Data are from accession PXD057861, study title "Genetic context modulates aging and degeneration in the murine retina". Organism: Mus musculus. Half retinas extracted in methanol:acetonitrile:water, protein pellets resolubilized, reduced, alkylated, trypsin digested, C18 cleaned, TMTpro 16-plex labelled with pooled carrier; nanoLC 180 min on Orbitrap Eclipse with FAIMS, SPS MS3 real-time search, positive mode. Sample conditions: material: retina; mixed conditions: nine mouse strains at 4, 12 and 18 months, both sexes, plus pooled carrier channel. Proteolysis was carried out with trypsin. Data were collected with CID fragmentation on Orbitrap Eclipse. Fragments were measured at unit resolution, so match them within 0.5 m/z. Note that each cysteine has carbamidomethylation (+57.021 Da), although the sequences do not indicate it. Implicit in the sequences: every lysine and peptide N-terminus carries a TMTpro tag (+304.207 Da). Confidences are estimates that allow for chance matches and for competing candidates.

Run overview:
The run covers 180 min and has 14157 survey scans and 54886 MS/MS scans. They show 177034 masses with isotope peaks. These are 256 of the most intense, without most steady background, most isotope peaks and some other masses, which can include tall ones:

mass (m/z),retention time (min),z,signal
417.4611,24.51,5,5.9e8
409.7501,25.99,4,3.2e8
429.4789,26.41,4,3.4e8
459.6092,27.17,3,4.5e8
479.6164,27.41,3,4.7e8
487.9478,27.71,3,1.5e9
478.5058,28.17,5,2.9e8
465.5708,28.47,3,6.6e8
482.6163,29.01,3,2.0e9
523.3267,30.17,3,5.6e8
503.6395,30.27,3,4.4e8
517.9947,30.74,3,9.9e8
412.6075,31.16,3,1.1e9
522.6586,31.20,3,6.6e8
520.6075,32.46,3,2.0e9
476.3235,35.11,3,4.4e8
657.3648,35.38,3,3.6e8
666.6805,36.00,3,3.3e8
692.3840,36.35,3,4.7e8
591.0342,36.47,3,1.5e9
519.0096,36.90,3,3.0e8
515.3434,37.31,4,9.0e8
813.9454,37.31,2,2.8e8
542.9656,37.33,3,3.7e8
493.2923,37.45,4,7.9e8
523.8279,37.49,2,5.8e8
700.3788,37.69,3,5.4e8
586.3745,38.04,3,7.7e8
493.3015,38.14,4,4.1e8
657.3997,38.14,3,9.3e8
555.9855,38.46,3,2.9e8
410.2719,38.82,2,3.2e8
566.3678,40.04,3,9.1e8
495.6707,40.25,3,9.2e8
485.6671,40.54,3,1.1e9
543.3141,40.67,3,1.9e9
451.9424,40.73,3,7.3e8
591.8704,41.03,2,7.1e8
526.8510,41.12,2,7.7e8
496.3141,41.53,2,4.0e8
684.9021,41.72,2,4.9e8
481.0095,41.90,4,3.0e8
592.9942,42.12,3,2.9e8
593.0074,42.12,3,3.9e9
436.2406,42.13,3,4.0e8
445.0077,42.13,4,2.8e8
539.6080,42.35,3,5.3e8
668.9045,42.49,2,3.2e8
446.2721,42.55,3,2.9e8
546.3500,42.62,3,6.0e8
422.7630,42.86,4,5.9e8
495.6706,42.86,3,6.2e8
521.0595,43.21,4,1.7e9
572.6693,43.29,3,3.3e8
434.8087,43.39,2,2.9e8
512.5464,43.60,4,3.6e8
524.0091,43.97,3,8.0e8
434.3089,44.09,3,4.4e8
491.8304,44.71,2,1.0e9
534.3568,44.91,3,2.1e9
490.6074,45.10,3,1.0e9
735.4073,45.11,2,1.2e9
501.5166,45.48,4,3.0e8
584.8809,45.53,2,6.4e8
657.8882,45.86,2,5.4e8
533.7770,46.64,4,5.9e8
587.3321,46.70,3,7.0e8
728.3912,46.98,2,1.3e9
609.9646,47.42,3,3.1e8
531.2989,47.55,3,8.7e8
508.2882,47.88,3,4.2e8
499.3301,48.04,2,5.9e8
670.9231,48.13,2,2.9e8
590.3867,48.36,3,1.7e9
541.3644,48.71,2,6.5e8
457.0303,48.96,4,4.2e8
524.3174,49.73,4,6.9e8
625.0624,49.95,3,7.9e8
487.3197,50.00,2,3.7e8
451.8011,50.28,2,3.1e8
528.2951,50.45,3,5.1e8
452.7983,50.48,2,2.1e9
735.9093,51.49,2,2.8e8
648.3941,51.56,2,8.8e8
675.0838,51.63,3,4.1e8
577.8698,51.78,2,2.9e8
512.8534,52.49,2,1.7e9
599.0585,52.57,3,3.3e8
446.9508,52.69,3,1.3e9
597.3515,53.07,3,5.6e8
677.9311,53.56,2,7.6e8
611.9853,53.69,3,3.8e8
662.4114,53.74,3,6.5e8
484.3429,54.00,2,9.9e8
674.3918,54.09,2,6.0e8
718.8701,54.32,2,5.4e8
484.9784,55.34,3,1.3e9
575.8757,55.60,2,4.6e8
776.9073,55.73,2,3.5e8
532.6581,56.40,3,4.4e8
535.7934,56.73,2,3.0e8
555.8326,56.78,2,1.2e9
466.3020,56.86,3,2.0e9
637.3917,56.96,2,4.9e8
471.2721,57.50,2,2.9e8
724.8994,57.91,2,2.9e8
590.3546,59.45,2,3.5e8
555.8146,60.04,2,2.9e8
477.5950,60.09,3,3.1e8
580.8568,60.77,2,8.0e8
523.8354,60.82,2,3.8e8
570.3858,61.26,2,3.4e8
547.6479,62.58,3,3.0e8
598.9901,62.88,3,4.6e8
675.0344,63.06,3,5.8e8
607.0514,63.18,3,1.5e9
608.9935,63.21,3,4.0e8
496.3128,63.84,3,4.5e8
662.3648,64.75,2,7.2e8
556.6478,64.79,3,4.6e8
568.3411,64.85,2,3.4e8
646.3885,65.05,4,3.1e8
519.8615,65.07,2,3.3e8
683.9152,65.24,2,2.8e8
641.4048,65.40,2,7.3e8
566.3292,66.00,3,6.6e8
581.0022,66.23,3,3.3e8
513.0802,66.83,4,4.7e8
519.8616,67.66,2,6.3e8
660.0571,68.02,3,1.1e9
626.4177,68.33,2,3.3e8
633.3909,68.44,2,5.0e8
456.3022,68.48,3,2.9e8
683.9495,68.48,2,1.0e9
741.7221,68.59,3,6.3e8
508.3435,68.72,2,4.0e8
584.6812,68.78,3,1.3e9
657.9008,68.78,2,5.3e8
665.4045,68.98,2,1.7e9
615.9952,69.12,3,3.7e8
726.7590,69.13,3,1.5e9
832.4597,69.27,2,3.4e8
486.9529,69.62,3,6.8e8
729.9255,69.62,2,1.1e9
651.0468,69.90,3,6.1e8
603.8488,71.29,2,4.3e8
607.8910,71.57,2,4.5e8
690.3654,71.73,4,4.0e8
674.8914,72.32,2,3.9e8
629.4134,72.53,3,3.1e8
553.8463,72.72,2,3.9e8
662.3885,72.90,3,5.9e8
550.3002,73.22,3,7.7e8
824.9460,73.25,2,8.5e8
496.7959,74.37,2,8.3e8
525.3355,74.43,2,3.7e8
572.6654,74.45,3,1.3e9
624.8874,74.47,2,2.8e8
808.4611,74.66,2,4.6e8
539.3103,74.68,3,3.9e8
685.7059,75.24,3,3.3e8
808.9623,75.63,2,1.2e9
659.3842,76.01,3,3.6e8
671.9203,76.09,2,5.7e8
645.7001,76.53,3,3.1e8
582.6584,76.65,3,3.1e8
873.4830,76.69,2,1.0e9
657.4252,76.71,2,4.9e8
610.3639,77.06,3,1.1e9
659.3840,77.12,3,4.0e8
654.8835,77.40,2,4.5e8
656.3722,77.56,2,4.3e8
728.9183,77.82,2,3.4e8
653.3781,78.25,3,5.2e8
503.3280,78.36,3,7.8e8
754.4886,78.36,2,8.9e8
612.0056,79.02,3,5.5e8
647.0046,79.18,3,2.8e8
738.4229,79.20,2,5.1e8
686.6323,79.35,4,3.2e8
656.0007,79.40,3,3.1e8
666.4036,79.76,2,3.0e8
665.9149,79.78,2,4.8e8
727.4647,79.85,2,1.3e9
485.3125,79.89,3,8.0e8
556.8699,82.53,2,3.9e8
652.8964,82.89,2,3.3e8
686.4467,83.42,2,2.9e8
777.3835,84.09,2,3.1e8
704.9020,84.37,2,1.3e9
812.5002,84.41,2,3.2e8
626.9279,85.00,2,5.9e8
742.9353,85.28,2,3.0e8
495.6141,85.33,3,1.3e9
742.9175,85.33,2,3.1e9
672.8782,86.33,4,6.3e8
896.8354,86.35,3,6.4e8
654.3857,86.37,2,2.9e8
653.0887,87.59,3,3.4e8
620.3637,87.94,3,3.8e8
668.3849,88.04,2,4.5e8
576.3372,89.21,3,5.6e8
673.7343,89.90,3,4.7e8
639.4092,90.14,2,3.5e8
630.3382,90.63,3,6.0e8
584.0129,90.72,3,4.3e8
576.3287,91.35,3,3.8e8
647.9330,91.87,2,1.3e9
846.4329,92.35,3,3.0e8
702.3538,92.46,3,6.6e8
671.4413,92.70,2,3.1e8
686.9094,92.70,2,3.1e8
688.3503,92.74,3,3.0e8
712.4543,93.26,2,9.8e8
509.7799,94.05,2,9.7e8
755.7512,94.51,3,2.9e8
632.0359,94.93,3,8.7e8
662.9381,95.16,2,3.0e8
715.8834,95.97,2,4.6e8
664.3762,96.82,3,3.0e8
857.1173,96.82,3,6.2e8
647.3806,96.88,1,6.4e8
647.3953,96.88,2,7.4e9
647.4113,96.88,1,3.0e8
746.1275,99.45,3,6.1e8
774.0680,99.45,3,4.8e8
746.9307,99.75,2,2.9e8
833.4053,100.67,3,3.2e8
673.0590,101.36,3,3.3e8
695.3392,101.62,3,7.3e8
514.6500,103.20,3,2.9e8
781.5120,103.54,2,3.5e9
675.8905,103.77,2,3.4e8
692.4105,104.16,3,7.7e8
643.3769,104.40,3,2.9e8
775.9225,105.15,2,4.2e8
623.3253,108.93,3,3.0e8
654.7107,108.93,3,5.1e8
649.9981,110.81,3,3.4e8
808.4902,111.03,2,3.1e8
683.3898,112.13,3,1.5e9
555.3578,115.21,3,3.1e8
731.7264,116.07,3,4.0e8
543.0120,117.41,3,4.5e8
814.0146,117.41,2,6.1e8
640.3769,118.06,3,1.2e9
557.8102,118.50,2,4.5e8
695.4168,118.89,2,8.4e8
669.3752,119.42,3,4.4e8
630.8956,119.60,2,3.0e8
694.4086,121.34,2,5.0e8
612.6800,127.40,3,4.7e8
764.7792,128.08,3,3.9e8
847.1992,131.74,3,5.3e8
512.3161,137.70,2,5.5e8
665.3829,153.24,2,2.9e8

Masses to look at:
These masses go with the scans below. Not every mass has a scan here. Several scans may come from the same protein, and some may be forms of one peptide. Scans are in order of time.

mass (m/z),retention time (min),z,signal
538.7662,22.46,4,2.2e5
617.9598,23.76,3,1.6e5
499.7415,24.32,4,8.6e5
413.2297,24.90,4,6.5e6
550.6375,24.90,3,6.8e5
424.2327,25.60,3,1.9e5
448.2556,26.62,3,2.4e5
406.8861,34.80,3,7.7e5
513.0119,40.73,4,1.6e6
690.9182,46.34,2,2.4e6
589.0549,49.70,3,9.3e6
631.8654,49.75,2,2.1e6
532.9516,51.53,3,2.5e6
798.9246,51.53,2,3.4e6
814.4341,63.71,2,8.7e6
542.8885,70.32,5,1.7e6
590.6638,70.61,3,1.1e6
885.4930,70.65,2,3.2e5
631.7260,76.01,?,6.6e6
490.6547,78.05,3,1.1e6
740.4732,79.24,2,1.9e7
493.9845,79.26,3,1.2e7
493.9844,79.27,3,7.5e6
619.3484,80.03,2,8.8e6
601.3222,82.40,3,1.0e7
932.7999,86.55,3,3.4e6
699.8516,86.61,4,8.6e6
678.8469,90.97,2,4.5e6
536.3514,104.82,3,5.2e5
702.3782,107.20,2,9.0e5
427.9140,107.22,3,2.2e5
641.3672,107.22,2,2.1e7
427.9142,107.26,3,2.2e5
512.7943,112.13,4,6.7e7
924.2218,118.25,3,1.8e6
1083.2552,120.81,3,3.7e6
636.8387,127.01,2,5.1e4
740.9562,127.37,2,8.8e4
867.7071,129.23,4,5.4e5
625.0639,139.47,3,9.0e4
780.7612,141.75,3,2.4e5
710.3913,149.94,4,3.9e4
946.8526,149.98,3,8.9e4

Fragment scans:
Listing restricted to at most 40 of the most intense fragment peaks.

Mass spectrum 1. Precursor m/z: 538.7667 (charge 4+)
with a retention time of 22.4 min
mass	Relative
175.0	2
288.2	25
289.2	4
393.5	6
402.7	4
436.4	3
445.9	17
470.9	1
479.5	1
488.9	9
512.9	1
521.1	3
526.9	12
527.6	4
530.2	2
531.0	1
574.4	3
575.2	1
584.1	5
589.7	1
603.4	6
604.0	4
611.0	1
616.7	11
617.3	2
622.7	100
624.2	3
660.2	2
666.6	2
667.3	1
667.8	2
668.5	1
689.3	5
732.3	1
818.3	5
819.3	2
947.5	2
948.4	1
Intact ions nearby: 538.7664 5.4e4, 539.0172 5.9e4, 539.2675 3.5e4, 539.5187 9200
Ranking:
  RHEVNQHEEDGNDLR (99%)
Protein: Protein CUSTOS (Custos, Q3UY34)
Annotation: {"y2": 288.2, "b8(3+)": 445.9, "b9(3+)": 488.9, "b10(3+)": 526.9, "y5": 574.4, "b7(2+)": 603.4, "b13-H2O(3+) or b13-NH3(3+)": 616.7, "b13(3+)": 622.7, "y6": 689.3, "y8": 947.5, "y8 isotope": 948.4}

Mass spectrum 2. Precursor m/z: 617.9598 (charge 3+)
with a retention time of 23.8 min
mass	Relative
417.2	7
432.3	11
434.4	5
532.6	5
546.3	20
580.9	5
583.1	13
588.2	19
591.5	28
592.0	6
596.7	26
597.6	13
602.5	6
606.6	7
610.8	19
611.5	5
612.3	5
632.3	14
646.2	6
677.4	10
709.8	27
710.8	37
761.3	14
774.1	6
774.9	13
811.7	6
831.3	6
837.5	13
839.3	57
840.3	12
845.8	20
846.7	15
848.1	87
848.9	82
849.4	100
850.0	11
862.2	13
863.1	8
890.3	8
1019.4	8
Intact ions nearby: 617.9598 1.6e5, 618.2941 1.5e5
Ranking:
  ENEREEEAEQER (99%)
Protein: Neurosecretory protein VGF (Vgf, Q0VGU4)
Annotation: {"b4(2+)": 417.2, "y3": 432.3, "b1": 434.4, "b6(2+)": 546.3, "y9(2+)": 588.2, "b7(2+)": 610.8, "y5": 632.3, "b8(2+)": 646.2, "b3": 677.4, "y11(2+)": 709.8, "b9(2+)": 710.8, "y6": 761.3, "b10(2+)": 774.9, "b11(2+)": 839.3, "y7": 890.3, "y8": 1019.4}

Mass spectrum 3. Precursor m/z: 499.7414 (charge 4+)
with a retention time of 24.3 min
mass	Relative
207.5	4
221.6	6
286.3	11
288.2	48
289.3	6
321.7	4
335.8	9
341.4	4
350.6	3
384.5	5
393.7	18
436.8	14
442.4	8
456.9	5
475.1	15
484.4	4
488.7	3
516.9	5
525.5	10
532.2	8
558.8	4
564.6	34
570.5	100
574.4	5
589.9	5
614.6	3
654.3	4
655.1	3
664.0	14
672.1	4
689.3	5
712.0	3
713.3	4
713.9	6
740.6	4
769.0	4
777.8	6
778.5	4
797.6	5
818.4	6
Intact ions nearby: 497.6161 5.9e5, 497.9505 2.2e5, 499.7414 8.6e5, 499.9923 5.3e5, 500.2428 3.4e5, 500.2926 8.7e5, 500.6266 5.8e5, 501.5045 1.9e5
Against scan 1, the neutral mass is about 156.10 Da lighter. Recurring here: that scan's y2, y5 and y6. Moved by the same mass, divided by the ion's charge: scan 1's b7(2+) to 525.5 (b6(2+) here), b8(3+) to 393.7 (b7(3+) here), b9(3+) to 436.8 (b8(3+) here), b10(3+) to 475.1 (b9(3+) here), b13(3+) to 570.5 (b12(3+) here).
Ranking:
  HEVNQHEEDGNDLR (99%)
Protein: Protein CUSTOS (Custos, Q3UY34)
Annotation: {"b1(2+)": 221.6, "b2(2+)": 286.3, "y2": 288.2, "b3(2+)": 335.8, "b7(3+)": 393.7, "b8(3+)": 436.8, "b1": 442.4, "b5(2+)": 456.9, "b9(3+)": 475.1, "b6(2+)": 525.5, "b11(3+)": 532.2, "b12(3+)": 570.5, "y5": 574.4, "b7(2+)": 589.9, "y11(2+)": 664.0, "y6": 689.3, "b9(2+)": 712.0, "y12(2+)": 713.3, "b10(2+)": 740.6, "y13(2+)": 777.8, "b11(2+)": 797.6, "y7": 818.4}

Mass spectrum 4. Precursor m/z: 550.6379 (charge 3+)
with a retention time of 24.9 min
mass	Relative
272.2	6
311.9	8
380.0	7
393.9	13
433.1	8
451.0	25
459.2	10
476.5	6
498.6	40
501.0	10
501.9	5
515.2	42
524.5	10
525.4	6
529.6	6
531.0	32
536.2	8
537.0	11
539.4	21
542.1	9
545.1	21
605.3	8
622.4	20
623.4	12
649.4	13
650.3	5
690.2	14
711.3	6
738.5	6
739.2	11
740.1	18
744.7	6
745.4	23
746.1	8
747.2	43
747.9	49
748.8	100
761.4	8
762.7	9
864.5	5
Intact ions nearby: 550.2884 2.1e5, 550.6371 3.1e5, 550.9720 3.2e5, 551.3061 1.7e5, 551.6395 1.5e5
Ranking:
  CALHNQPPRPR (99%)
Protein: Ubiquitin-like modifier-activating enzyme 1 (Uba1, Q02053)
Annotation: {"y2": 272.2, "y5(2+)": 311.9, "b4(2+)": 393.9, "b5(2+)": 451.0, "b6(2+)": 515.2, "b2": 536.2, "y5-NH3": 605.3, "y5": 622.4, "b3": 649.4, "b3 isotope": 650.3, "b9(2+)": 690.2, "b10(2+)": 738.5, "y7": 864.5}

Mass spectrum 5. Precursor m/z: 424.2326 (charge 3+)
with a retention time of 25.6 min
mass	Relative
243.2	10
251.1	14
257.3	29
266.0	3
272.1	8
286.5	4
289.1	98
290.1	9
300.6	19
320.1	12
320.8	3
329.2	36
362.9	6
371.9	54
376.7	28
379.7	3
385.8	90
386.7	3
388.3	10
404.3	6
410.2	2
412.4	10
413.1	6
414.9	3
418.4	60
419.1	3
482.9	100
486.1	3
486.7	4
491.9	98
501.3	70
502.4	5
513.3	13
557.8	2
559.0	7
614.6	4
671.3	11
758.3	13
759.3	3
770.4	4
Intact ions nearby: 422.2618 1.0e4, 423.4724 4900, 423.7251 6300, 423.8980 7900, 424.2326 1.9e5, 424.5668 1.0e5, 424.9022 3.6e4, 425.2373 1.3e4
Ranking:
  AHSGLPDNR (99%)
Protein: Protein virilizer homolog (Virma, A2AIV2)
Annotation: {"y4(2+)": 251.1, "b2(2+)": 257.3, "y2": 289.1, "b3(2+)": 300.6, "b4-H2O(2+)": 320.1, "b4(2+)": 329.2, "b5-H2O(2+)": 376.7, "y7(2+)": 379.7, "b5(2+)": 385.8, "y3": 404.3, "precursor-H2O(3+)": 418.4, "b7-H2O(2+)": 482.9, "b7(2+)": 491.9, "y4": 501.3, "y4 isotope": 502.4, "b2": 513.3, "y6": 671.3, "y7": 758.3, "y7 isotope": 759.3, "b5": 770.4}

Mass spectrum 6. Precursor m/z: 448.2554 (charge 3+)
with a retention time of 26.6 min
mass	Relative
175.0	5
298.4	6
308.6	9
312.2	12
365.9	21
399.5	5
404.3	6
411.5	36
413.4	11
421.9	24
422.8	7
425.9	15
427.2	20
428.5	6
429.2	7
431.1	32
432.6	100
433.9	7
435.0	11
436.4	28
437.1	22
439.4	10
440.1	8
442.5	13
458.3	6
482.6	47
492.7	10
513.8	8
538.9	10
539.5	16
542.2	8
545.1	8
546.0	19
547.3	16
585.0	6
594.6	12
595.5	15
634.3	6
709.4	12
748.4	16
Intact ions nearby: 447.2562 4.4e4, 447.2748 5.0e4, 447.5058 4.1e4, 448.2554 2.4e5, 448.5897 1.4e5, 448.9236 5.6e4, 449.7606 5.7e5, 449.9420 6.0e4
Ranking:
  NQSNLAVHR (99%)
Protein: Zinc finger protein 32 (Znf32, Q80V23)
Annotation: {"y5(2+)": 298.4, "y2": 312.2, "b4-H2O(2+)": 365.9, "y3": 411.5, "b5(2+)": 431.1, "precursor-H2O(3+)": 442.5, "b2": 547.3, "b8(2+)": 585.0, "y5": 595.5, "b3": 634.3, "y6": 709.4, "b4": 748.4}

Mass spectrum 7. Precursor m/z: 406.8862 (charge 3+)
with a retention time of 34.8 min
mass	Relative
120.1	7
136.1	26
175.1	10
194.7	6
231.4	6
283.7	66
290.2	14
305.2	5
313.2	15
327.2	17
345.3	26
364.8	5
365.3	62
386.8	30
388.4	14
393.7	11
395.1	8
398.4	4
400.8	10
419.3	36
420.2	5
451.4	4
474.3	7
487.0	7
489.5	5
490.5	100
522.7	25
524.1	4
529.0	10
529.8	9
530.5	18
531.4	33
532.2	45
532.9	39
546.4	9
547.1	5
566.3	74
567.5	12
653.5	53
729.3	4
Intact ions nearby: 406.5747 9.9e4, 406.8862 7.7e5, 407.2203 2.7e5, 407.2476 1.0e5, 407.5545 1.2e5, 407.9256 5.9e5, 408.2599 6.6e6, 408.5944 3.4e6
Ranking:
  NFSDYIR (95%)
Protein: Ubiquitin-like modifier-activating enzyme 1 (Uba1, Q02053)
Annotation: {"Imm-F": 120.1, "Imm-Y": 136.1, "y1": 175.1, "y4(2+)": 283.7, "y5(2+)": 327.2, "y6(2+)": 400.8, "b1": 419.3, "b1 isotope": 420.2, "y3": 451.4, "b6(2+)": 522.7, "y4 or b2": 566.3, "b3 or y5": 653.5}

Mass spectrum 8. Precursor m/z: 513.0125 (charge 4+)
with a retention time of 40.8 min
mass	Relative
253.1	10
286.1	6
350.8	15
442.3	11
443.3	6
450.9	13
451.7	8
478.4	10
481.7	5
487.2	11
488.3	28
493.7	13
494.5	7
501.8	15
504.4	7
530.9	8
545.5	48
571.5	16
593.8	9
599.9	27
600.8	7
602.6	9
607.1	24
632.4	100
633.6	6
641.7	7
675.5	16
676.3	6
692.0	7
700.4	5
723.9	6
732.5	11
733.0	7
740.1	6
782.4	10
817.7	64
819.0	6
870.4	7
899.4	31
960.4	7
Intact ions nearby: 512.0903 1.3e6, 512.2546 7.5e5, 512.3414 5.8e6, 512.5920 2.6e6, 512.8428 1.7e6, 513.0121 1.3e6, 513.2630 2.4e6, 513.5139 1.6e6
Ranking:
  HEEHERPPFVAYPH (99%)
Protein: Cytochrome c oxidase subunit 6A1, mitochondrial (Cox6a1, P43024)
Annotation: {"y2": 253.1, "b2(2+)": 286.1, "b3(2+)": 350.8, "b1": 442.3, "y11(3+)": 450.9, "y4": 487.2, "y12(3+)": 493.7, "b11(3+)": 545.5, "b2": 571.5, "b12(3+)": 599.9, "y10(2+)": 607.1, "b13(3+)": 632.4, "y11(2+)": 675.5, "b3": 700.4, "b9(2+)": 732.5, "y12(2+)": 740.1, "b11(2+)": 817.7, "b12(2+)": 899.4}

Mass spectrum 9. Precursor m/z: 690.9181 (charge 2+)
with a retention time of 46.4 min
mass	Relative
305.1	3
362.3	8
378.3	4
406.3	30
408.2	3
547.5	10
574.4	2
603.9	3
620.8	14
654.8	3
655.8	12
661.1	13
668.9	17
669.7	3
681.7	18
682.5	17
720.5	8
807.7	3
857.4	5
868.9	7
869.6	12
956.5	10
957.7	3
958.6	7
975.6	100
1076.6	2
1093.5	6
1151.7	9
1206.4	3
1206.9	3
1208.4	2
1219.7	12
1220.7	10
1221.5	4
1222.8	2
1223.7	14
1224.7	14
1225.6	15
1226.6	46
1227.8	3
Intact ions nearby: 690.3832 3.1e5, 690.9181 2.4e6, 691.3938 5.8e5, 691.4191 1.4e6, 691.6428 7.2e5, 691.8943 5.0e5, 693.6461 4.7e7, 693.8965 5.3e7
Ranking:
  TPASPVVHIR (99%)
Protein: Heterogeneous nuclear ribonucleoprotein L (Hnrnpl, Q8R081)
Annotation: {"a1": 378.3, "b1": 406.3, "y3-NH3": 408.2, "b8(2+)": 547.5, "b3": 574.4, "b9(2+)": 603.9, "b4": 661.1, "precursor-H2O(2+)": 681.7, "y6": 720.5, "b6": 857.4, "b7": 956.5, "y9-NH3": 958.6, "y9": 975.6, "b8": 1093.5}

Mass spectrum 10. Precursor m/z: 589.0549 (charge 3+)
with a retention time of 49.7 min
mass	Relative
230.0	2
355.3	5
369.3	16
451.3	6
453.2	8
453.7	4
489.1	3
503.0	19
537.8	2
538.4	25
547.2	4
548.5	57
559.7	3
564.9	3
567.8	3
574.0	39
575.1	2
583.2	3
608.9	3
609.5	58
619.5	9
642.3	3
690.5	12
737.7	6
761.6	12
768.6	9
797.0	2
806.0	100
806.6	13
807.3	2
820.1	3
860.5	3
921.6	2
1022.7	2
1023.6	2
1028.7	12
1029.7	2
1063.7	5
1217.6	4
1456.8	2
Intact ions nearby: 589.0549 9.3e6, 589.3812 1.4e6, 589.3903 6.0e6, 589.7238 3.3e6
Ranking:
  KPAVAAAPK (99%)
Protein: Alpha-crystallin B chain (Cryab, P23927)
Annotation: {"b1(2+)": 369.3, "y1": 451.3, "b3(2+)": 453.2, "b4(2+)": 503.0, "b5(2+)": 538.4, "y2": 548.5, "b6-H2O(2+)": 564.9, "b6(2+)": 574.0, "precursor-H2O(3+)": 583.2, "b7(2+)": 609.5, "y3": 619.5, "y4": 690.5, "b1": 737.7, "y5": 761.6, "a2": 806.6, "y8": 1028.7, "y8 isotope": 1029.7}

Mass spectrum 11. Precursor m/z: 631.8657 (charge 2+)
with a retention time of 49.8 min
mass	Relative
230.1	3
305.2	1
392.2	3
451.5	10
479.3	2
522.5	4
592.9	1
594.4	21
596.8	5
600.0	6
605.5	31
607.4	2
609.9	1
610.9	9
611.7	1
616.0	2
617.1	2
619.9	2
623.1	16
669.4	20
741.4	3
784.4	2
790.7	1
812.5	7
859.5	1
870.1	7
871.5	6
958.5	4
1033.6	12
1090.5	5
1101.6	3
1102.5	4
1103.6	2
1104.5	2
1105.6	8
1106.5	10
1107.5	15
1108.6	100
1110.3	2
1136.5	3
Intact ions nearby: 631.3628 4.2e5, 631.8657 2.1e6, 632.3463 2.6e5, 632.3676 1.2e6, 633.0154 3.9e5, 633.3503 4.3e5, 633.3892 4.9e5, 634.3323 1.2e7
Ranking: no peptide assigned

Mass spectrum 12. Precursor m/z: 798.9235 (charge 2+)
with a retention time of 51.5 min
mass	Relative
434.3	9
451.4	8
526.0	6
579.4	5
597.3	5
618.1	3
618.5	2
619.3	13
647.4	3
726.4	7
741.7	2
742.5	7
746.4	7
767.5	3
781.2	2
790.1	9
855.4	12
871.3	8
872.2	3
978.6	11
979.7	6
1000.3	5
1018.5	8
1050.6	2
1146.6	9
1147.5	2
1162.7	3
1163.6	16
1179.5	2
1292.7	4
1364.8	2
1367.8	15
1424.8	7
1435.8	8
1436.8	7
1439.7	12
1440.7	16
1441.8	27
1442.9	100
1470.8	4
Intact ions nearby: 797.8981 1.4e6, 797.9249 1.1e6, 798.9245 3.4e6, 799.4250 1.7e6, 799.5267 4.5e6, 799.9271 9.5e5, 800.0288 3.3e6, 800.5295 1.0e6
Ranking:
  EYEEYQK (99%)
Protein: Complexin-3 (Cplx3, Q8R1B5) (or a close relative)
Annotation: {"b1": 434.3, "y1": 451.4, "b2": 597.3, "b3": 726.4, "y3": 742.5, "precursor-H2O(2+)": 790.1, "b4": 855.4, "y4": 871.3, "y4 isotope": 872.2, "b5": 1018.5, "b6 or y6-NH3": 1146.6, "y6": 1163.6}

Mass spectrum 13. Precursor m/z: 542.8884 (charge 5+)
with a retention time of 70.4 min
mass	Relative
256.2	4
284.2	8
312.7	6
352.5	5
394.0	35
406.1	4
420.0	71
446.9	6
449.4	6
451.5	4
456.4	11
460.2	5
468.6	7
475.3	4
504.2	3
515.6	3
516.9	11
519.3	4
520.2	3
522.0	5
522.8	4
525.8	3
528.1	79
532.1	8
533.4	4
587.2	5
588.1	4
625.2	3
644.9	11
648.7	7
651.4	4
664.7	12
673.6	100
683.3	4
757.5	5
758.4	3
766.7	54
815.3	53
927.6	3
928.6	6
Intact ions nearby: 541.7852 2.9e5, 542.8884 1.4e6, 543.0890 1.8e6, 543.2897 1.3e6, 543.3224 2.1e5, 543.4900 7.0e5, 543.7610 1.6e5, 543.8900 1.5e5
Ranking:
  TKPFPWGDGNHTLFHNPH (99%)
Protein: Cytochrome c oxidase subunit 6A1, mitochondrial (Cox6a1, P43024)
Annotation: {"b1": 406.1, "b2(2+)": 420.0, "y4": 504.2, "y11(2+)": 644.9, "y5": 651.4, "y12-NH3(2+) or y12-H2O(2+)": 664.7, "y12(2+)": 673.6, "y13(2+)": 766.7, "y14(2+)": 815.3}

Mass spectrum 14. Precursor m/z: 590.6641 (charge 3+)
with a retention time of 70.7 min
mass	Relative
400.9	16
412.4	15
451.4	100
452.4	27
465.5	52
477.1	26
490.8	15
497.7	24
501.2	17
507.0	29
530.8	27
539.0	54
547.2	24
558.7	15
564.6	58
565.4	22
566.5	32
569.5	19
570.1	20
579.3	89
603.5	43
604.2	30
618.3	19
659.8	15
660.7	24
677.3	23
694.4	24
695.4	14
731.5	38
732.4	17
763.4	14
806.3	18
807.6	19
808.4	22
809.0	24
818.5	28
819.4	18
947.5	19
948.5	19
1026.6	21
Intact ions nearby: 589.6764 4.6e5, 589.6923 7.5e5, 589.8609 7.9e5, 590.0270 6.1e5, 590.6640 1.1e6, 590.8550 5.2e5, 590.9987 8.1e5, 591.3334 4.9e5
Ranking:
  IAELSEEDQK (99%)
Protein: GTP-binding protein 4 (Gtpbp4, Q99ME9)
Annotation: {"b5-H2O(2+)": 400.9, "y4(2+)": 412.4, "y1": 451.4, "y1 isotope": 452.4, "b6-H2O(2+)": 465.5, "y5(2+)": 477.1, "b7(2+)": 539.0, "y2": 579.3, "b3": 618.3, "b9(2+)": 660.7, "y9(2+) or y3-NH3": 677.3, "y3": 694.4, "b4": 731.5, "b4 isotope": 732.4, "b5": 818.5, "b5 isotope": 819.4, "b6": 947.5}

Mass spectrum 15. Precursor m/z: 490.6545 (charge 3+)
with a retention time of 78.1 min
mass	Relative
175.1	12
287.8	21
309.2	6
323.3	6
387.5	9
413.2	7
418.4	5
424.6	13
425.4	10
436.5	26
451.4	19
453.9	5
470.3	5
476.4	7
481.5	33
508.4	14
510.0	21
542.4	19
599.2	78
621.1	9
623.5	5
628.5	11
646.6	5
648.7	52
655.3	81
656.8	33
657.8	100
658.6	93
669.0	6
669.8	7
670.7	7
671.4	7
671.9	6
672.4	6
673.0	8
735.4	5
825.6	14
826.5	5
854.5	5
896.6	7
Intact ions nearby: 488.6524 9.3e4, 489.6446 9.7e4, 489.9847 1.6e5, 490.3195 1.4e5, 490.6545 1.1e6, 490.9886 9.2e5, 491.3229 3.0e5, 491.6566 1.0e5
Ranking:
  LRAPELVLVR (99%)
Protein: 1-phosphatidylinositol 4,5-bisphosphate phosphodiesterase delta-3 (Plcd3, Q8K2J0)
Annotation: {"y1": 175.1, "b2(2+)": 287.8, "b3(2+)": 323.3, "y3": 387.5, "y7(2+)": 413.2, "b1": 418.4, "b5(2+)": 436.5, "b7(2+)": 542.4, "b8(2+)": 599.2, "b3-NH3": 628.5, "b9(2+)": 648.7, "y7": 825.6, "y7 isotope": 826.5, "y8": 896.6}

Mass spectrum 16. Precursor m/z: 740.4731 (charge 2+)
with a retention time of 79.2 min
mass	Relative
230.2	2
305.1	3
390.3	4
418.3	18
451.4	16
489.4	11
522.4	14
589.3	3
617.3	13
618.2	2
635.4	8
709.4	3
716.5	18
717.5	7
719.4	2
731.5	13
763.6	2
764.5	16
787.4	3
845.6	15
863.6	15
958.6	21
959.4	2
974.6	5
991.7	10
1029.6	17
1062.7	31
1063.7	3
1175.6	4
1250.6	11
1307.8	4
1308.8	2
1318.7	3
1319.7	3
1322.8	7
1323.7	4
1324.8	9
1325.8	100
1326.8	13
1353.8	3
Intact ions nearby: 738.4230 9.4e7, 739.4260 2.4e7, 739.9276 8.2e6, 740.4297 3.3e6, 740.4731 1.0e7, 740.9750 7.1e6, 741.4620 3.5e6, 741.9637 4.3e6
Ranking:
  LAQVELAK (99%)
Protein: Grifin (Grifin, Q9D1U0)
Annotation: {"a1": 390.3, "b1": 418.3, "y1": 451.4, "b2": 489.4, "y2": 522.4, "a3": 589.3, "b3": 617.3, "b3 isotope": 618.2, "y3": 635.4, "b4": 716.5, "b4 isotope": 717.5, "precursor-H2O(2+)": 731.5, "y4": 764.5, "b5 or y5-H2O": 845.6, "y5": 863.6, "b6": 958.6, "b6 isotope": 959.4, "y6-NH3": 974.6, "y6": 991.7, "b7": 1029.6, "y7": 1062.7, "y7 isotope": 1063.7}

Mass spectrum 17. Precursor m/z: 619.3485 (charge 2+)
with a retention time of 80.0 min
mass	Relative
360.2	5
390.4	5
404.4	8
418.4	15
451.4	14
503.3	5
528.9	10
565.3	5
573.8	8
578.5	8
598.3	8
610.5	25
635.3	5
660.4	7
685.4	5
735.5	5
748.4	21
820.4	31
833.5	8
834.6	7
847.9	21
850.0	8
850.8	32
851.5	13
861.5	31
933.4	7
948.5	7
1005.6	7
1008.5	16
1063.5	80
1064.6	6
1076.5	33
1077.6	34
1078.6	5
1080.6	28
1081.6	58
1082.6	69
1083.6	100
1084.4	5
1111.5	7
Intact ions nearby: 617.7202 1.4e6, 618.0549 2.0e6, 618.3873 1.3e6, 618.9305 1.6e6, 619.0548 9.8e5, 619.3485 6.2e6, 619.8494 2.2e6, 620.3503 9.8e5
Ranking:
  LCGLLSDR (99%)
Protein: Macrophage migration inhibitory factor (Mif, P34884)
Annotation: {"y3-NH3": 360.2, "a1": 390.4, "b1": 418.4, "b2": 578.5, "precursor-H2O(2+)": 610.5, "b3": 635.3, "y6": 660.4, "b4": 748.4, "y7": 820.4, "a5": 833.5, "b5": 861.5, "b6": 948.5, "b7": 1063.5, "b7 isotope": 1064.6}

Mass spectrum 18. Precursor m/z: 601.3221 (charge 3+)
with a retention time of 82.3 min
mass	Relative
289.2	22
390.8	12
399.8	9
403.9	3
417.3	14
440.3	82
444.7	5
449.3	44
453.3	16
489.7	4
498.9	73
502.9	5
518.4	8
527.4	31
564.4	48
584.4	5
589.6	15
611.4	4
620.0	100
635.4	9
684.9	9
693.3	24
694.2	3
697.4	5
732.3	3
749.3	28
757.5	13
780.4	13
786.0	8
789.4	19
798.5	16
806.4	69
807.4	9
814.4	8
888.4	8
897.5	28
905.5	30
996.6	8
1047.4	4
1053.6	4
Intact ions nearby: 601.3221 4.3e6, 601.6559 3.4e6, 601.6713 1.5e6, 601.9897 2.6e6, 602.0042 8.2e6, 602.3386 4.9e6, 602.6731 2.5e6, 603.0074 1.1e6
Ranking:
  FSSATVVGNAFQGGR (99%)
Protein: Grifin (Grifin, Q9D1U0)
Annotation: {"y3": 289.2, "b5(2+)": 399.8, "y8(2+)": 403.9, "y4": 417.3, "b6(2+)": 449.3, "y9(2+)": 453.3, "b7-H2O(2+)": 489.7, "b7(2+)": 498.9, "y10(2+)": 502.9, "b8-H2O(2+)": 518.4, "b8(2+)": 527.4, "y5": 564.4, "b9(2+)": 584.4, "b10(2+)": 620.0, "y6": 635.4, "b11(2+)": 693.3, "b4": 697.4, "y7-NH3": 732.3, "y7": 749.3, "b12(2+)": 757.5, "b5-H2O": 780.4, "b13(2+)": 786.0, "y8-NH3": 789.4, "b5": 798.5, "y8": 806.4, "y8 isotope": 807.4, "b14(2+)": 814.4, "y9-NH3": 888.4, "b6": 897.5, "y9": 905.5, "b7": 996.6, "b8": 1053.6}

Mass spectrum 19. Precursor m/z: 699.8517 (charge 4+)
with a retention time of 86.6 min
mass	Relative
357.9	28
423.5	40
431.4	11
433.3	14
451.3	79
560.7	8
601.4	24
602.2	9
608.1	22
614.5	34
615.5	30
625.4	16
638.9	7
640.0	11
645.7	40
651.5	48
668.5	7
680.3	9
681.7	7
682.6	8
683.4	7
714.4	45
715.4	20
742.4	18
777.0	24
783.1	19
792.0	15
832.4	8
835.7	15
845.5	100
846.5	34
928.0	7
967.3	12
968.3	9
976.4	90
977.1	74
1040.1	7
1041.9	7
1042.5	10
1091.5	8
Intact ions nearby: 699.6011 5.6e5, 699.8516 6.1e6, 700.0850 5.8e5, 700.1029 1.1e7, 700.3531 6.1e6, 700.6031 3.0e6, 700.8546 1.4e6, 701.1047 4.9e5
Ranking:
  QPAIMPGQSYGLEDGSCSYK (99%)
Protein: Heterogeneous nuclear ribonucleoprotein L (Hnrnpl, Q8R081)
Annotation: {"b4(2+)": 357.9, "b5(2+)": 423.5, "y4(2+)": 431.4, "b1": 433.3, "y1": 451.3, "y7(2+)": 560.7, "b3": 601.4, "b3 isotope": 602.2, "y2": 614.5, "y8(2+)": 625.4, "b10-H2O(2+)": 680.3, "b4": 714.4, "b4 isotope": 715.4, "y11-H2O(2+)": 783.1, "y11(2+)": 792.0, "y12(2+)": 835.7, "b5": 845.5, "b5 isotope": 846.5, "y14(2+)": 928.0, "y15(2+)": 976.4, "y16(2+)": 1041.9}

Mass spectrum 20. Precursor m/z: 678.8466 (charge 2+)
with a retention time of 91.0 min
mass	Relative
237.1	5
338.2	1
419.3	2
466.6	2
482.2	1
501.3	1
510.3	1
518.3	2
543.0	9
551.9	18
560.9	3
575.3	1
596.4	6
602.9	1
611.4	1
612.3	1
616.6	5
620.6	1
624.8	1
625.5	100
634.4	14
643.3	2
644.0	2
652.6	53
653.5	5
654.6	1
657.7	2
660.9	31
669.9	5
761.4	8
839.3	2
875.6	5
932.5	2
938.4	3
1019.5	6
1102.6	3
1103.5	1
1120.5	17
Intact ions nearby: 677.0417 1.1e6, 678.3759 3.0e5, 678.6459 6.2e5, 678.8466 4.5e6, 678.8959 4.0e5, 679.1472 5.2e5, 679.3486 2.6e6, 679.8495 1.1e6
Ranking:
  NVGWNGSTFA (99%)
Protein: Macrophage migration inhibitory factor (Mif, P34884)
Annotation: {"y2": 237.1, "b1": 419.3, "b2-NH3": 501.3, "b2": 518.3, "y6": 596.4, "precursor-H2O(2+)": 669.9, "b4": 761.4, "b5": 875.6, "y9": 938.4, "b7": 1019.5, "b8-H2O": 1102.6, "b8": 1120.5}

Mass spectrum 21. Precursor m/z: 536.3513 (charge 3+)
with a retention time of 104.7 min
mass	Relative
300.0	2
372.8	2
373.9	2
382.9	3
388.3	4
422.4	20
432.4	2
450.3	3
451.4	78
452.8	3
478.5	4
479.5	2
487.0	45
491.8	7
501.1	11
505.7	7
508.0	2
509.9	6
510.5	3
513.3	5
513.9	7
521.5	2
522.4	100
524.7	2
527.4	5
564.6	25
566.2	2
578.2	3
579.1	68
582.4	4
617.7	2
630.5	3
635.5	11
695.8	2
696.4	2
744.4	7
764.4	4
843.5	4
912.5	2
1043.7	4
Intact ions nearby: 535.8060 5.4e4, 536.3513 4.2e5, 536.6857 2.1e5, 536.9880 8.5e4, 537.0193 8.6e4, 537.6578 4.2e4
Ranking:
  VILNVEALK (99%)
Protein: DENN domain-containing protein 10 (Dennd10, Q9D8N2)
Annotation: {"b4(2+)": 372.8, "y4(2+)": 382.9, "b5(2+)": 422.4, "y5(2+)": 432.4, "y1": 451.4, "b6(2+)": 487.0, "b7(2+)": 522.4, "y2": 564.6, "b8(2+)": 579.1, "b3": 630.5, "y3": 635.5, "b4": 744.4, "y4": 764.4, "b5": 843.5, "b7": 1043.7}

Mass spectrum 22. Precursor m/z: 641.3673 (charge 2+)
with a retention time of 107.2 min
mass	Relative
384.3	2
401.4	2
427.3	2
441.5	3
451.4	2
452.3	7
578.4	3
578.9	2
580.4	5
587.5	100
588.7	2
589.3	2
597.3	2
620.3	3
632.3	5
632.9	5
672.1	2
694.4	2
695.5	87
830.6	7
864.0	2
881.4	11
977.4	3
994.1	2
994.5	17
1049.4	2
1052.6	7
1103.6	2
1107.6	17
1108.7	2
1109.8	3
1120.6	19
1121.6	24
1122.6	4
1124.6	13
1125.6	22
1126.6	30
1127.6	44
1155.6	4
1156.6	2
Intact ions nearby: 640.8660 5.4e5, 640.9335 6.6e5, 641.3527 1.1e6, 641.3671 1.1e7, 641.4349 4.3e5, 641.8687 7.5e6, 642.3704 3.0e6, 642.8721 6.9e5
Ranking:
  FQDWLLR (99%)
Protein: Small integral membrane protein 40 (Smim40, A0A2I3BQC3)
Annotation: {"b1": 452.3, "b2": 580.4, "y4": 587.5, "precursor-H2O(2+)": 632.3, "b3": 695.5, "y6": 830.6, "b4": 881.4, "b5-NH3": 977.4, "b5": 994.5, "b6": 1107.6, "b6 isotope": 1108.7}

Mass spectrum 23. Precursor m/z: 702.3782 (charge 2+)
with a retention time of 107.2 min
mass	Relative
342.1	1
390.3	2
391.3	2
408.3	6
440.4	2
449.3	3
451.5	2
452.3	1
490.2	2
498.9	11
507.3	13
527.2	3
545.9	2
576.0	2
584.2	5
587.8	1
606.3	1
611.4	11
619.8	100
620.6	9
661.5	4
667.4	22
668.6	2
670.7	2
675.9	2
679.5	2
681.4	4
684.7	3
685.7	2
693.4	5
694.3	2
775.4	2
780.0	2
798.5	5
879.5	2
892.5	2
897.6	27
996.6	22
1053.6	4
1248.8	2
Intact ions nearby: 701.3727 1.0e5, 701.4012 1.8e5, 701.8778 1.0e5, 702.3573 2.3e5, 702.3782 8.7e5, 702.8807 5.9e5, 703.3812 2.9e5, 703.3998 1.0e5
Relative to scan 18, this peptide measures about 398.20 Da lighter. The peaks in common include that scan's b5, b6, b7 and b8. Shifted by that mass: that scan's y8 to 408.3 (y4 here), y9 to 507.3 (y5 here).
Ranking:
  FSSATVVGNAF (99%)
Protein: Grifin (Grifin, Q9D1U0)
Annotation: {"y4": 408.3, "y5-NH3": 490.2, "y5": 507.3, "precursor-H2O(2+)": 693.4, "b5": 798.5, "b6-H2O": 879.5, "b6": 897.6, "b7": 996.6, "b8": 1053.6}

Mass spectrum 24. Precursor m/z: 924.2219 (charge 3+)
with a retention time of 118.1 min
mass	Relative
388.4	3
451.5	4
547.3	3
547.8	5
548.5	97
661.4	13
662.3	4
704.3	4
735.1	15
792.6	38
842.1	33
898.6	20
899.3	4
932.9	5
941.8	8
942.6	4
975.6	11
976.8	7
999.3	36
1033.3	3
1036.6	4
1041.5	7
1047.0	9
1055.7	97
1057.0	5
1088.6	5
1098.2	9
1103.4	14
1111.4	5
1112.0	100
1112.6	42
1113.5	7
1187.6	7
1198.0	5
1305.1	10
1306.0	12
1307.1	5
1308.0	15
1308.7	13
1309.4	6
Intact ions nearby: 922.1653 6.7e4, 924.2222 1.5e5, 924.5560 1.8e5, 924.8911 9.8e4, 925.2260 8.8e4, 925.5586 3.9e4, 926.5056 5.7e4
Ranking: unknown

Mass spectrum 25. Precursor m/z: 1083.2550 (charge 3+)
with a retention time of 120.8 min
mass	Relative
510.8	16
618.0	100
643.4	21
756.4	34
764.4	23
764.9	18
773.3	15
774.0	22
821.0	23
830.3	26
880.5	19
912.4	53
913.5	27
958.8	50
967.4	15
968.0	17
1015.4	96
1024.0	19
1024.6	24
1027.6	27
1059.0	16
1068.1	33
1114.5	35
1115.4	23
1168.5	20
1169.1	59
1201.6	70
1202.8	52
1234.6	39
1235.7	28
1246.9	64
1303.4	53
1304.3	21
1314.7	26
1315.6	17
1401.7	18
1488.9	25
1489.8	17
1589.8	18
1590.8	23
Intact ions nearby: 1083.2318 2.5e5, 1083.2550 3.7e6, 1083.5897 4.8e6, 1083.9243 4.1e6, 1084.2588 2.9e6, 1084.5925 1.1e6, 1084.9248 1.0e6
Ranking:
  YRIPADVDPLTITSSLSSDGVLTVNGPR (99%)
Protein: Alpha-crystallin B chain (Cryab, P23927)
Annotation: {"b6(2+)": 510.8, "b8(2+)": 618.0, "y6": 643.4, "y7": 756.4, "b11(2+)": 773.3, "b12(2+)": 830.3, "b13(2+)": 880.5, "y9": 912.4, "y9 isotope": 913.5, "y19(2+)": 958.8, "b15(2+)": 968.0, "b16(2+)": 1024.0, "y10": 1027.6, "b17-NH3(2+) or b17-H2O(2+)": 1059.0, "y11 or y22(2+)": 1114.5, "b19(2+)": 1169.1, "y12": 1201.6, "b8": 1234.6, "b8 isotope": 1235.7, "b21(2+)": 1246.9, "b22(2+)": 1303.4, "y13": 1314.7, "y13 isotope": 1315.6, "y14": 1401.7, "b26(2+) or y15": 1488.9, "y16": 1589.8}

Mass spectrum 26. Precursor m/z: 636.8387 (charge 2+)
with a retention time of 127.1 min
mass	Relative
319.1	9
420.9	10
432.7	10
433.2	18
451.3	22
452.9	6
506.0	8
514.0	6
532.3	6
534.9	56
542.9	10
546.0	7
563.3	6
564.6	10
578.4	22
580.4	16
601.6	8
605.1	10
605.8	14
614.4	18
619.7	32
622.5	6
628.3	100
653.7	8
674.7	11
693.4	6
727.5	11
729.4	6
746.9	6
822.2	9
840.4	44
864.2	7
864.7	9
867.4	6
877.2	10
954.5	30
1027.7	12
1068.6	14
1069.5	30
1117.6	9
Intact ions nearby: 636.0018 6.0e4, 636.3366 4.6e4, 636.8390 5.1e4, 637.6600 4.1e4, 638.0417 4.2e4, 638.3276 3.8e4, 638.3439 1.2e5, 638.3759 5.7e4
Ranking:
  QFFLNNW (98%)
Protein: FRY like transcription coactivator (Fryl, F8VQ05)
Annotation: {"y2": 319.1, "y3 or b1": 433.2, "b2-NH3": 563.3, "b2": 580.4, "precursor-H2O(2+)": 628.3, "y5": 693.4, "b3": 727.5, "y6 or b4": 840.4, "b5": 954.5, "b6": 1068.6}

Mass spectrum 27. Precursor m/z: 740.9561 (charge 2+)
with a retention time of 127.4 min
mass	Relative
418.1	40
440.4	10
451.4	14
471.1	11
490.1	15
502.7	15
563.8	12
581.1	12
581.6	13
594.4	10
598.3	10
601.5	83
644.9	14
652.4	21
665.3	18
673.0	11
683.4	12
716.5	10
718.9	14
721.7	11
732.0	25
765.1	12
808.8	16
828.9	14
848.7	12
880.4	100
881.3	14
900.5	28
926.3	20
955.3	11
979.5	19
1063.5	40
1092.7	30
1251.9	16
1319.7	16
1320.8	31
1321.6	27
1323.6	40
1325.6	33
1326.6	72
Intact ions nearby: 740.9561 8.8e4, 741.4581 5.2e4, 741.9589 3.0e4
Ranking:
  LYALDVLLTR (99%)
Protein: Chromatin-remodeling ATPase INO80 (Ino80, Q6ZPV2)
Annotation: {"b1": 418.1, "b2": 581.6, "y5": 601.5, "b3": 652.4, "y6": 716.5, "precursor-H2O(2+)": 732.0, "b5": 880.4, "b5 isotope": 881.3, "y8": 900.5, "b6": 979.5, "y9": 1063.5, "b7": 1092.7}

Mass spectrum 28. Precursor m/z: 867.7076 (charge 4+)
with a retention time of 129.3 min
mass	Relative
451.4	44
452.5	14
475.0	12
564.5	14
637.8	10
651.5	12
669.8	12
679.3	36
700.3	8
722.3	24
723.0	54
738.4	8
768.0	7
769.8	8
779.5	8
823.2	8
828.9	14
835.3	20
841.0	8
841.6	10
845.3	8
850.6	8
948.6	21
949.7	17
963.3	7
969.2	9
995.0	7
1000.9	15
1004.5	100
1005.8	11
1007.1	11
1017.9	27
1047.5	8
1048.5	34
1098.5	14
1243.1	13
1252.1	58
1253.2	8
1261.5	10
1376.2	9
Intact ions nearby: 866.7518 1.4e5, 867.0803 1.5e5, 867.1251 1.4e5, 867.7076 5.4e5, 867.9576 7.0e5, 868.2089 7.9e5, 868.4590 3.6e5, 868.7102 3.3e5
Ranking:
  FVVEDYDTTSPNDFVGQSTLPLSSLK (90%)
Protein: 1-phosphatidylinositol 4,5-bisphosphate phosphodiesterase delta-3 (Plcd3, Q8K2J0)
Annotation: {"y1": 451.4, "y6(2+)": 475.0, "y2": 564.5, "y3": 651.5, "y4": 738.4, "b4": 779.5, "y13(2+)": 841.0, "y6": 948.6, "y16-H2O(2+)": 995.0, "y16(2+)": 1004.5, "b15(2+)": 1017.9, "y17(2+)": 1047.5, "y18(2+)": 1098.5}

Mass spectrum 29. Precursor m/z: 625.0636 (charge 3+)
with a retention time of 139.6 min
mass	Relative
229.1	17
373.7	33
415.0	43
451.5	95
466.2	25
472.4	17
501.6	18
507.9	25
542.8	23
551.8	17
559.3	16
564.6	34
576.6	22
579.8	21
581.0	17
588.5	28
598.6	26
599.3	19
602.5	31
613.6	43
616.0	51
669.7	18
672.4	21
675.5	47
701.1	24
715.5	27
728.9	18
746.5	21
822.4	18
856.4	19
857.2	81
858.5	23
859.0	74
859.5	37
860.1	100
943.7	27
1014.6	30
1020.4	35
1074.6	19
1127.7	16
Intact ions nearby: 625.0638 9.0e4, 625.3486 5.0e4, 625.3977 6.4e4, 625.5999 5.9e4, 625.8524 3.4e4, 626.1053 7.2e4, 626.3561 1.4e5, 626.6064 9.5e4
Ranking:
  LLALLDALASHK (99%)
Protein: Protein virilizer homolog (Virma, A2AIV2)
Annotation: {"y4(2+)": 373.7, "b5(2+)": 415.0, "y1": 451.5, "y6(2+)": 466.2, "b6(2+)": 472.4, "b7(2+)": 507.9, "b8(2+)": 564.6, "y8(2+)": 579.8, "y2": 588.5, "b3": 602.5, "y10(2+)": 672.4, "y3": 675.5, "b4": 715.5, "y4": 746.5, "y5": 859.5, "b6": 943.7, "b7": 1014.6, "b8": 1127.7}

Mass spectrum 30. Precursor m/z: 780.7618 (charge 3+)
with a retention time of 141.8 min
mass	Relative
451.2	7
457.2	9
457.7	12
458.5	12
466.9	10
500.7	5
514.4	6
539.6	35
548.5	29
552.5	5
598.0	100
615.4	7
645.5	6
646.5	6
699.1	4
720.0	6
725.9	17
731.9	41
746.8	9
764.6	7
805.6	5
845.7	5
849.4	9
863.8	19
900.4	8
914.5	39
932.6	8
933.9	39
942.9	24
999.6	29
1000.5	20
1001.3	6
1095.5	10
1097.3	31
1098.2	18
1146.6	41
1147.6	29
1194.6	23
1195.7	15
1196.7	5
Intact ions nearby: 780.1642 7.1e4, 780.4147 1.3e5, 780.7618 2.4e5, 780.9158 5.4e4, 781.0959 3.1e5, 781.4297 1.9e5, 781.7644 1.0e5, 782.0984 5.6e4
Ranking:
  LAELNSYVPVTAYTGPLVE (99%)
Protein: Ubiquitin-like modifier-activating enzyme 1 (Uba1, Q02053)
Annotation: {"y4": 457.2, "b6(2+) or y9-H2O(2+)": 466.9, "y5": 514.4, "b7(2+)": 548.5, "b8(2+)": 598.0, "y6": 615.4, "b11(2+)": 746.8, "y8": 849.4, "b13(2+)": 863.8, "b6": 932.6, "b15(2+)": 942.9, "b7": 1095.5, "b18(2+)": 1097.3, "y11": 1146.6, "y11 isotope": 1147.6, "b8": 1194.6, "b8 isotope": 1195.7}

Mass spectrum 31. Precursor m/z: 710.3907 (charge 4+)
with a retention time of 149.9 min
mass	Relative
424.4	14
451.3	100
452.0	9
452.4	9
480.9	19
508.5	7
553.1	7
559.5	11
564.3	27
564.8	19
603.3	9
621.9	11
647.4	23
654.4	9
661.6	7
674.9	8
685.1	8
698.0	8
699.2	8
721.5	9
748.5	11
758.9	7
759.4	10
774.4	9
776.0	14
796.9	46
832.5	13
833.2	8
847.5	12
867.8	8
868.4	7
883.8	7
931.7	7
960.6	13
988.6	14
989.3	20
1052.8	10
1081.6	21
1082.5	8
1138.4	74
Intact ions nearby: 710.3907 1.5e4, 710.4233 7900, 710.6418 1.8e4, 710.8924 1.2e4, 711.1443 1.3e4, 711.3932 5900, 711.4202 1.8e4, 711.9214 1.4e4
Ranking:
  NEAEVINMSEELAQLEGILK (90%)
Protein: FRY like transcription coactivator (Fryl, F8VQ05)
Annotation: {"y1": 451.3, "y7(2+)": 553.1, "y2": 564.3, "b4": 748.5, "y11(2+)": 774.4, "b11(2+)": 776.0, "b12(2+)": 832.5, "b5": 847.5, "b13(2+)": 867.8, "b6": 960.6, "b15(2+)": 988.6, "b17(2+)": 1081.6, "b18(2+)": 1138.4}

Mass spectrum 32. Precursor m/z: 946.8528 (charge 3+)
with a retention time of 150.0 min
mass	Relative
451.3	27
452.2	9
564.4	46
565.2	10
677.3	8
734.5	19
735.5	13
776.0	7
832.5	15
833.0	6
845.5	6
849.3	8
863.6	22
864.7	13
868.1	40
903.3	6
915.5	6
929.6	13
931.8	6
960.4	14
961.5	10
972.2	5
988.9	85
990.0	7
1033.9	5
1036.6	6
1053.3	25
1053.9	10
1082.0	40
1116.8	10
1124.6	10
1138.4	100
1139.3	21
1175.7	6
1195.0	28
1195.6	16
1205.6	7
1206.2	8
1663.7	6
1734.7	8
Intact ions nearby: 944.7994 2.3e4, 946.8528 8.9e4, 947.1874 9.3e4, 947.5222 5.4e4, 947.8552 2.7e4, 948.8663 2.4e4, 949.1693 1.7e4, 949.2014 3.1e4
The same neutral mass as scan 31, in a different charge state and at about the same time. The peaks in common include that scan's b11(2+), b12(2+), b13(2+), b15(2+), b17(2+), b18(2+), y1 and y2.
Ranking:
  NEAEVINMSEELAQLEGILK (90%)
Protein: FRY like transcription coactivator (Fryl, F8VQ05)
Annotation: {"y1": 451.3, "y1 isotope": 452.2, "y2": 564.4, "y2 isotope": 565.2, "y3": 677.3, "y4": 734.5, "b11(2+)": 776.0, "b12(2+)": 832.5, "y5-H2O": 845.5, "y5": 863.6, "y5 isotope": 864.7, "b13(2+)": 868.1, "b6": 960.4, "b6 isotope": 961.5, "b15(2+)": 988.9, "b16(2+)": 1053.3, "b17(2+)": 1082.0, "b18(2+)": 1138.4, "y8": 1175.7, "b19(2+)": 1195.0, "b8": 1205.6, "b12": 1663.7, "b13": 1734.7}

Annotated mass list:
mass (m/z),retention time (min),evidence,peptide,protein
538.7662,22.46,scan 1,RHEVNQHEEDGNDLR,Custos
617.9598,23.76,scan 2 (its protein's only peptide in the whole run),ENEREEEAEQER,Vgf (rests on one peptide)
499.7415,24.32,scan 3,HEVNQHEEDGNDLR,Custos
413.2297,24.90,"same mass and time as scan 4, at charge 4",CALHNQPPRPR,Uba1
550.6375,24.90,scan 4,CALHNQPPRPR,Uba1
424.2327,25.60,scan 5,AHSGLPDNR,Virma
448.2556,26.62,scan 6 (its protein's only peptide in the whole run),NQSNLAVHR,Znf32 (rests on one peptide)
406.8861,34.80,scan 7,NFSDYIR,Uba1
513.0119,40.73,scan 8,HEEHERPPFVAYPH,Cox6a1
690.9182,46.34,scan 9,TPASPVVHIR,Hnrnpl
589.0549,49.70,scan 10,KPAVAAAPK,Cryab
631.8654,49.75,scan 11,unlabelled,-
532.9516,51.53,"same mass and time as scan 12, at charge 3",EYEEYQK,Cplx3 (or a close relative)
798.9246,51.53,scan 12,EYEEYQK,Cplx3 (or a close relative)
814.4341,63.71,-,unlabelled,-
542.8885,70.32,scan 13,TKPFPWGDGNHTLFHNPH,Cox6a1
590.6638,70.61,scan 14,IAELSEEDQK,Gtpbp4
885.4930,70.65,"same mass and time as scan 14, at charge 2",IAELSEEDQK,Gtpbp4
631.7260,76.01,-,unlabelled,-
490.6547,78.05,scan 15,LRAPELVLVR,Plcd3
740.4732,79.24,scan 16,LAQVELAK,Grifin
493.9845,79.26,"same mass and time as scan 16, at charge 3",LAQVELAK,Grifin
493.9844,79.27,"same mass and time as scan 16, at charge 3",LAQVELAK,Grifin
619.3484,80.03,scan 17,LCGLLSDR,Mif
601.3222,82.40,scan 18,FSSATVVGNAFQGGR,Grifin
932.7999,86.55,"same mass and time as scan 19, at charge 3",QPAIMPGQSYGLEDGSCSYK,Hnrnpl
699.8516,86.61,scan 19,QPAIMPGQSYGLEDGSCSYK,Hnrnpl
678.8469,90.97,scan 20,NVGWNGSTFA,Mif
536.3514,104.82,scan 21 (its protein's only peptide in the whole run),VILNVEALK,Dennd10 (rests on one peptide)
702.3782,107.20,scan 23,FSSATVVGNAF,Grifin
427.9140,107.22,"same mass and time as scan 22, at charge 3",FQDWLLR,Smim40
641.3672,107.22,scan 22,FQDWLLR,Smim40
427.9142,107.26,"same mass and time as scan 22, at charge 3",FQDWLLR,Smim40
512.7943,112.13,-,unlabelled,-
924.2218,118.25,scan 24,unlabelled,-
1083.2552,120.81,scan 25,YRIPADVDPLTITSSLSSDGVLTVNGPR,Cryab
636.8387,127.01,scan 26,QFFLNNW,Fryl
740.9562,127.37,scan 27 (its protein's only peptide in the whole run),LYALDVLLTR,Ino80 (rests on one peptide)
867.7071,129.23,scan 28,FVVEDYDTTSPNDFVGQSTLPLSSLK,Plcd3
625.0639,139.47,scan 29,LLALLDALASHK,Virma
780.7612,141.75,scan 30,LAELNSYVPVTAYTGPLVE,Uba1
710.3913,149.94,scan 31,NEAEVINMSEELAQLEGILK,Fryl
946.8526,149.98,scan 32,NEAEVINMSEELAQLEGILK,Fryl

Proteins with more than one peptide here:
- Scans 1 and 3: 2 peptides of Protein CUSTOS (Custos, Q3UY34). These scans cover residues 64-78 of its 256 residues.
- Scans 4, 7 and 30: 3 peptides of Ubiquitin-like modifier-activating enzyme 1 (Uba1, Q02053). These scans cover residues 135-153, 282-288 and 340-350 of its 1058 residues.
- Scans 5 and 29: 2 peptides of Protein virilizer homolog (Virma, A2AIV2). These scans cover residues 49-57 and 1224-1235 of its 1811 residues.
- Scans 8 and 13: 2 peptides of Cytochrome c oxidase subunit 6A1, mitochondrial (Cox6a1, P43024). These scans cover residues 65-78 and 83-100 of its 111 residues.
- Scans 9 and 19: 2 peptides of Heterogeneous nuclear ribonucleoprotein L (Hnrnpl, Q8R081). These scans cover residues 95-104 and 453-472 of its 586 residues.
- Scans 10 and 25: 2 peptides of Alpha-crystallin B chain (Cryab, P23927). These scans cover residues 122-149 and 166-174 of its 175 residues.
- Scans 15 and 28: 2 peptides of 1-phosphatidylinositol 4,5-bisphosphate phosphodiesterase delta-3 (Plcd3, Q8K2J0). These scans cover residues 720-755 of its 785 residues.
- Scans 16, 18 and 23: 3 peptides of Grifin (Grifin, Q9D1U0). These scans cover residues 51-65 and 127-134 of its 144 residues.
- Scans 17 and 20: 2 peptides of Macrophage migration inhibitory factor (Mif, P34884). These scans cover residues 80-87 and 106-115 of its 115 residues.
- Scans 26, 31 and 32: 2 peptides of FRY like transcription coactivator (Fryl, F8VQ05). These scans cover residues 327-333 and 2855-2874 of its 3007 residues.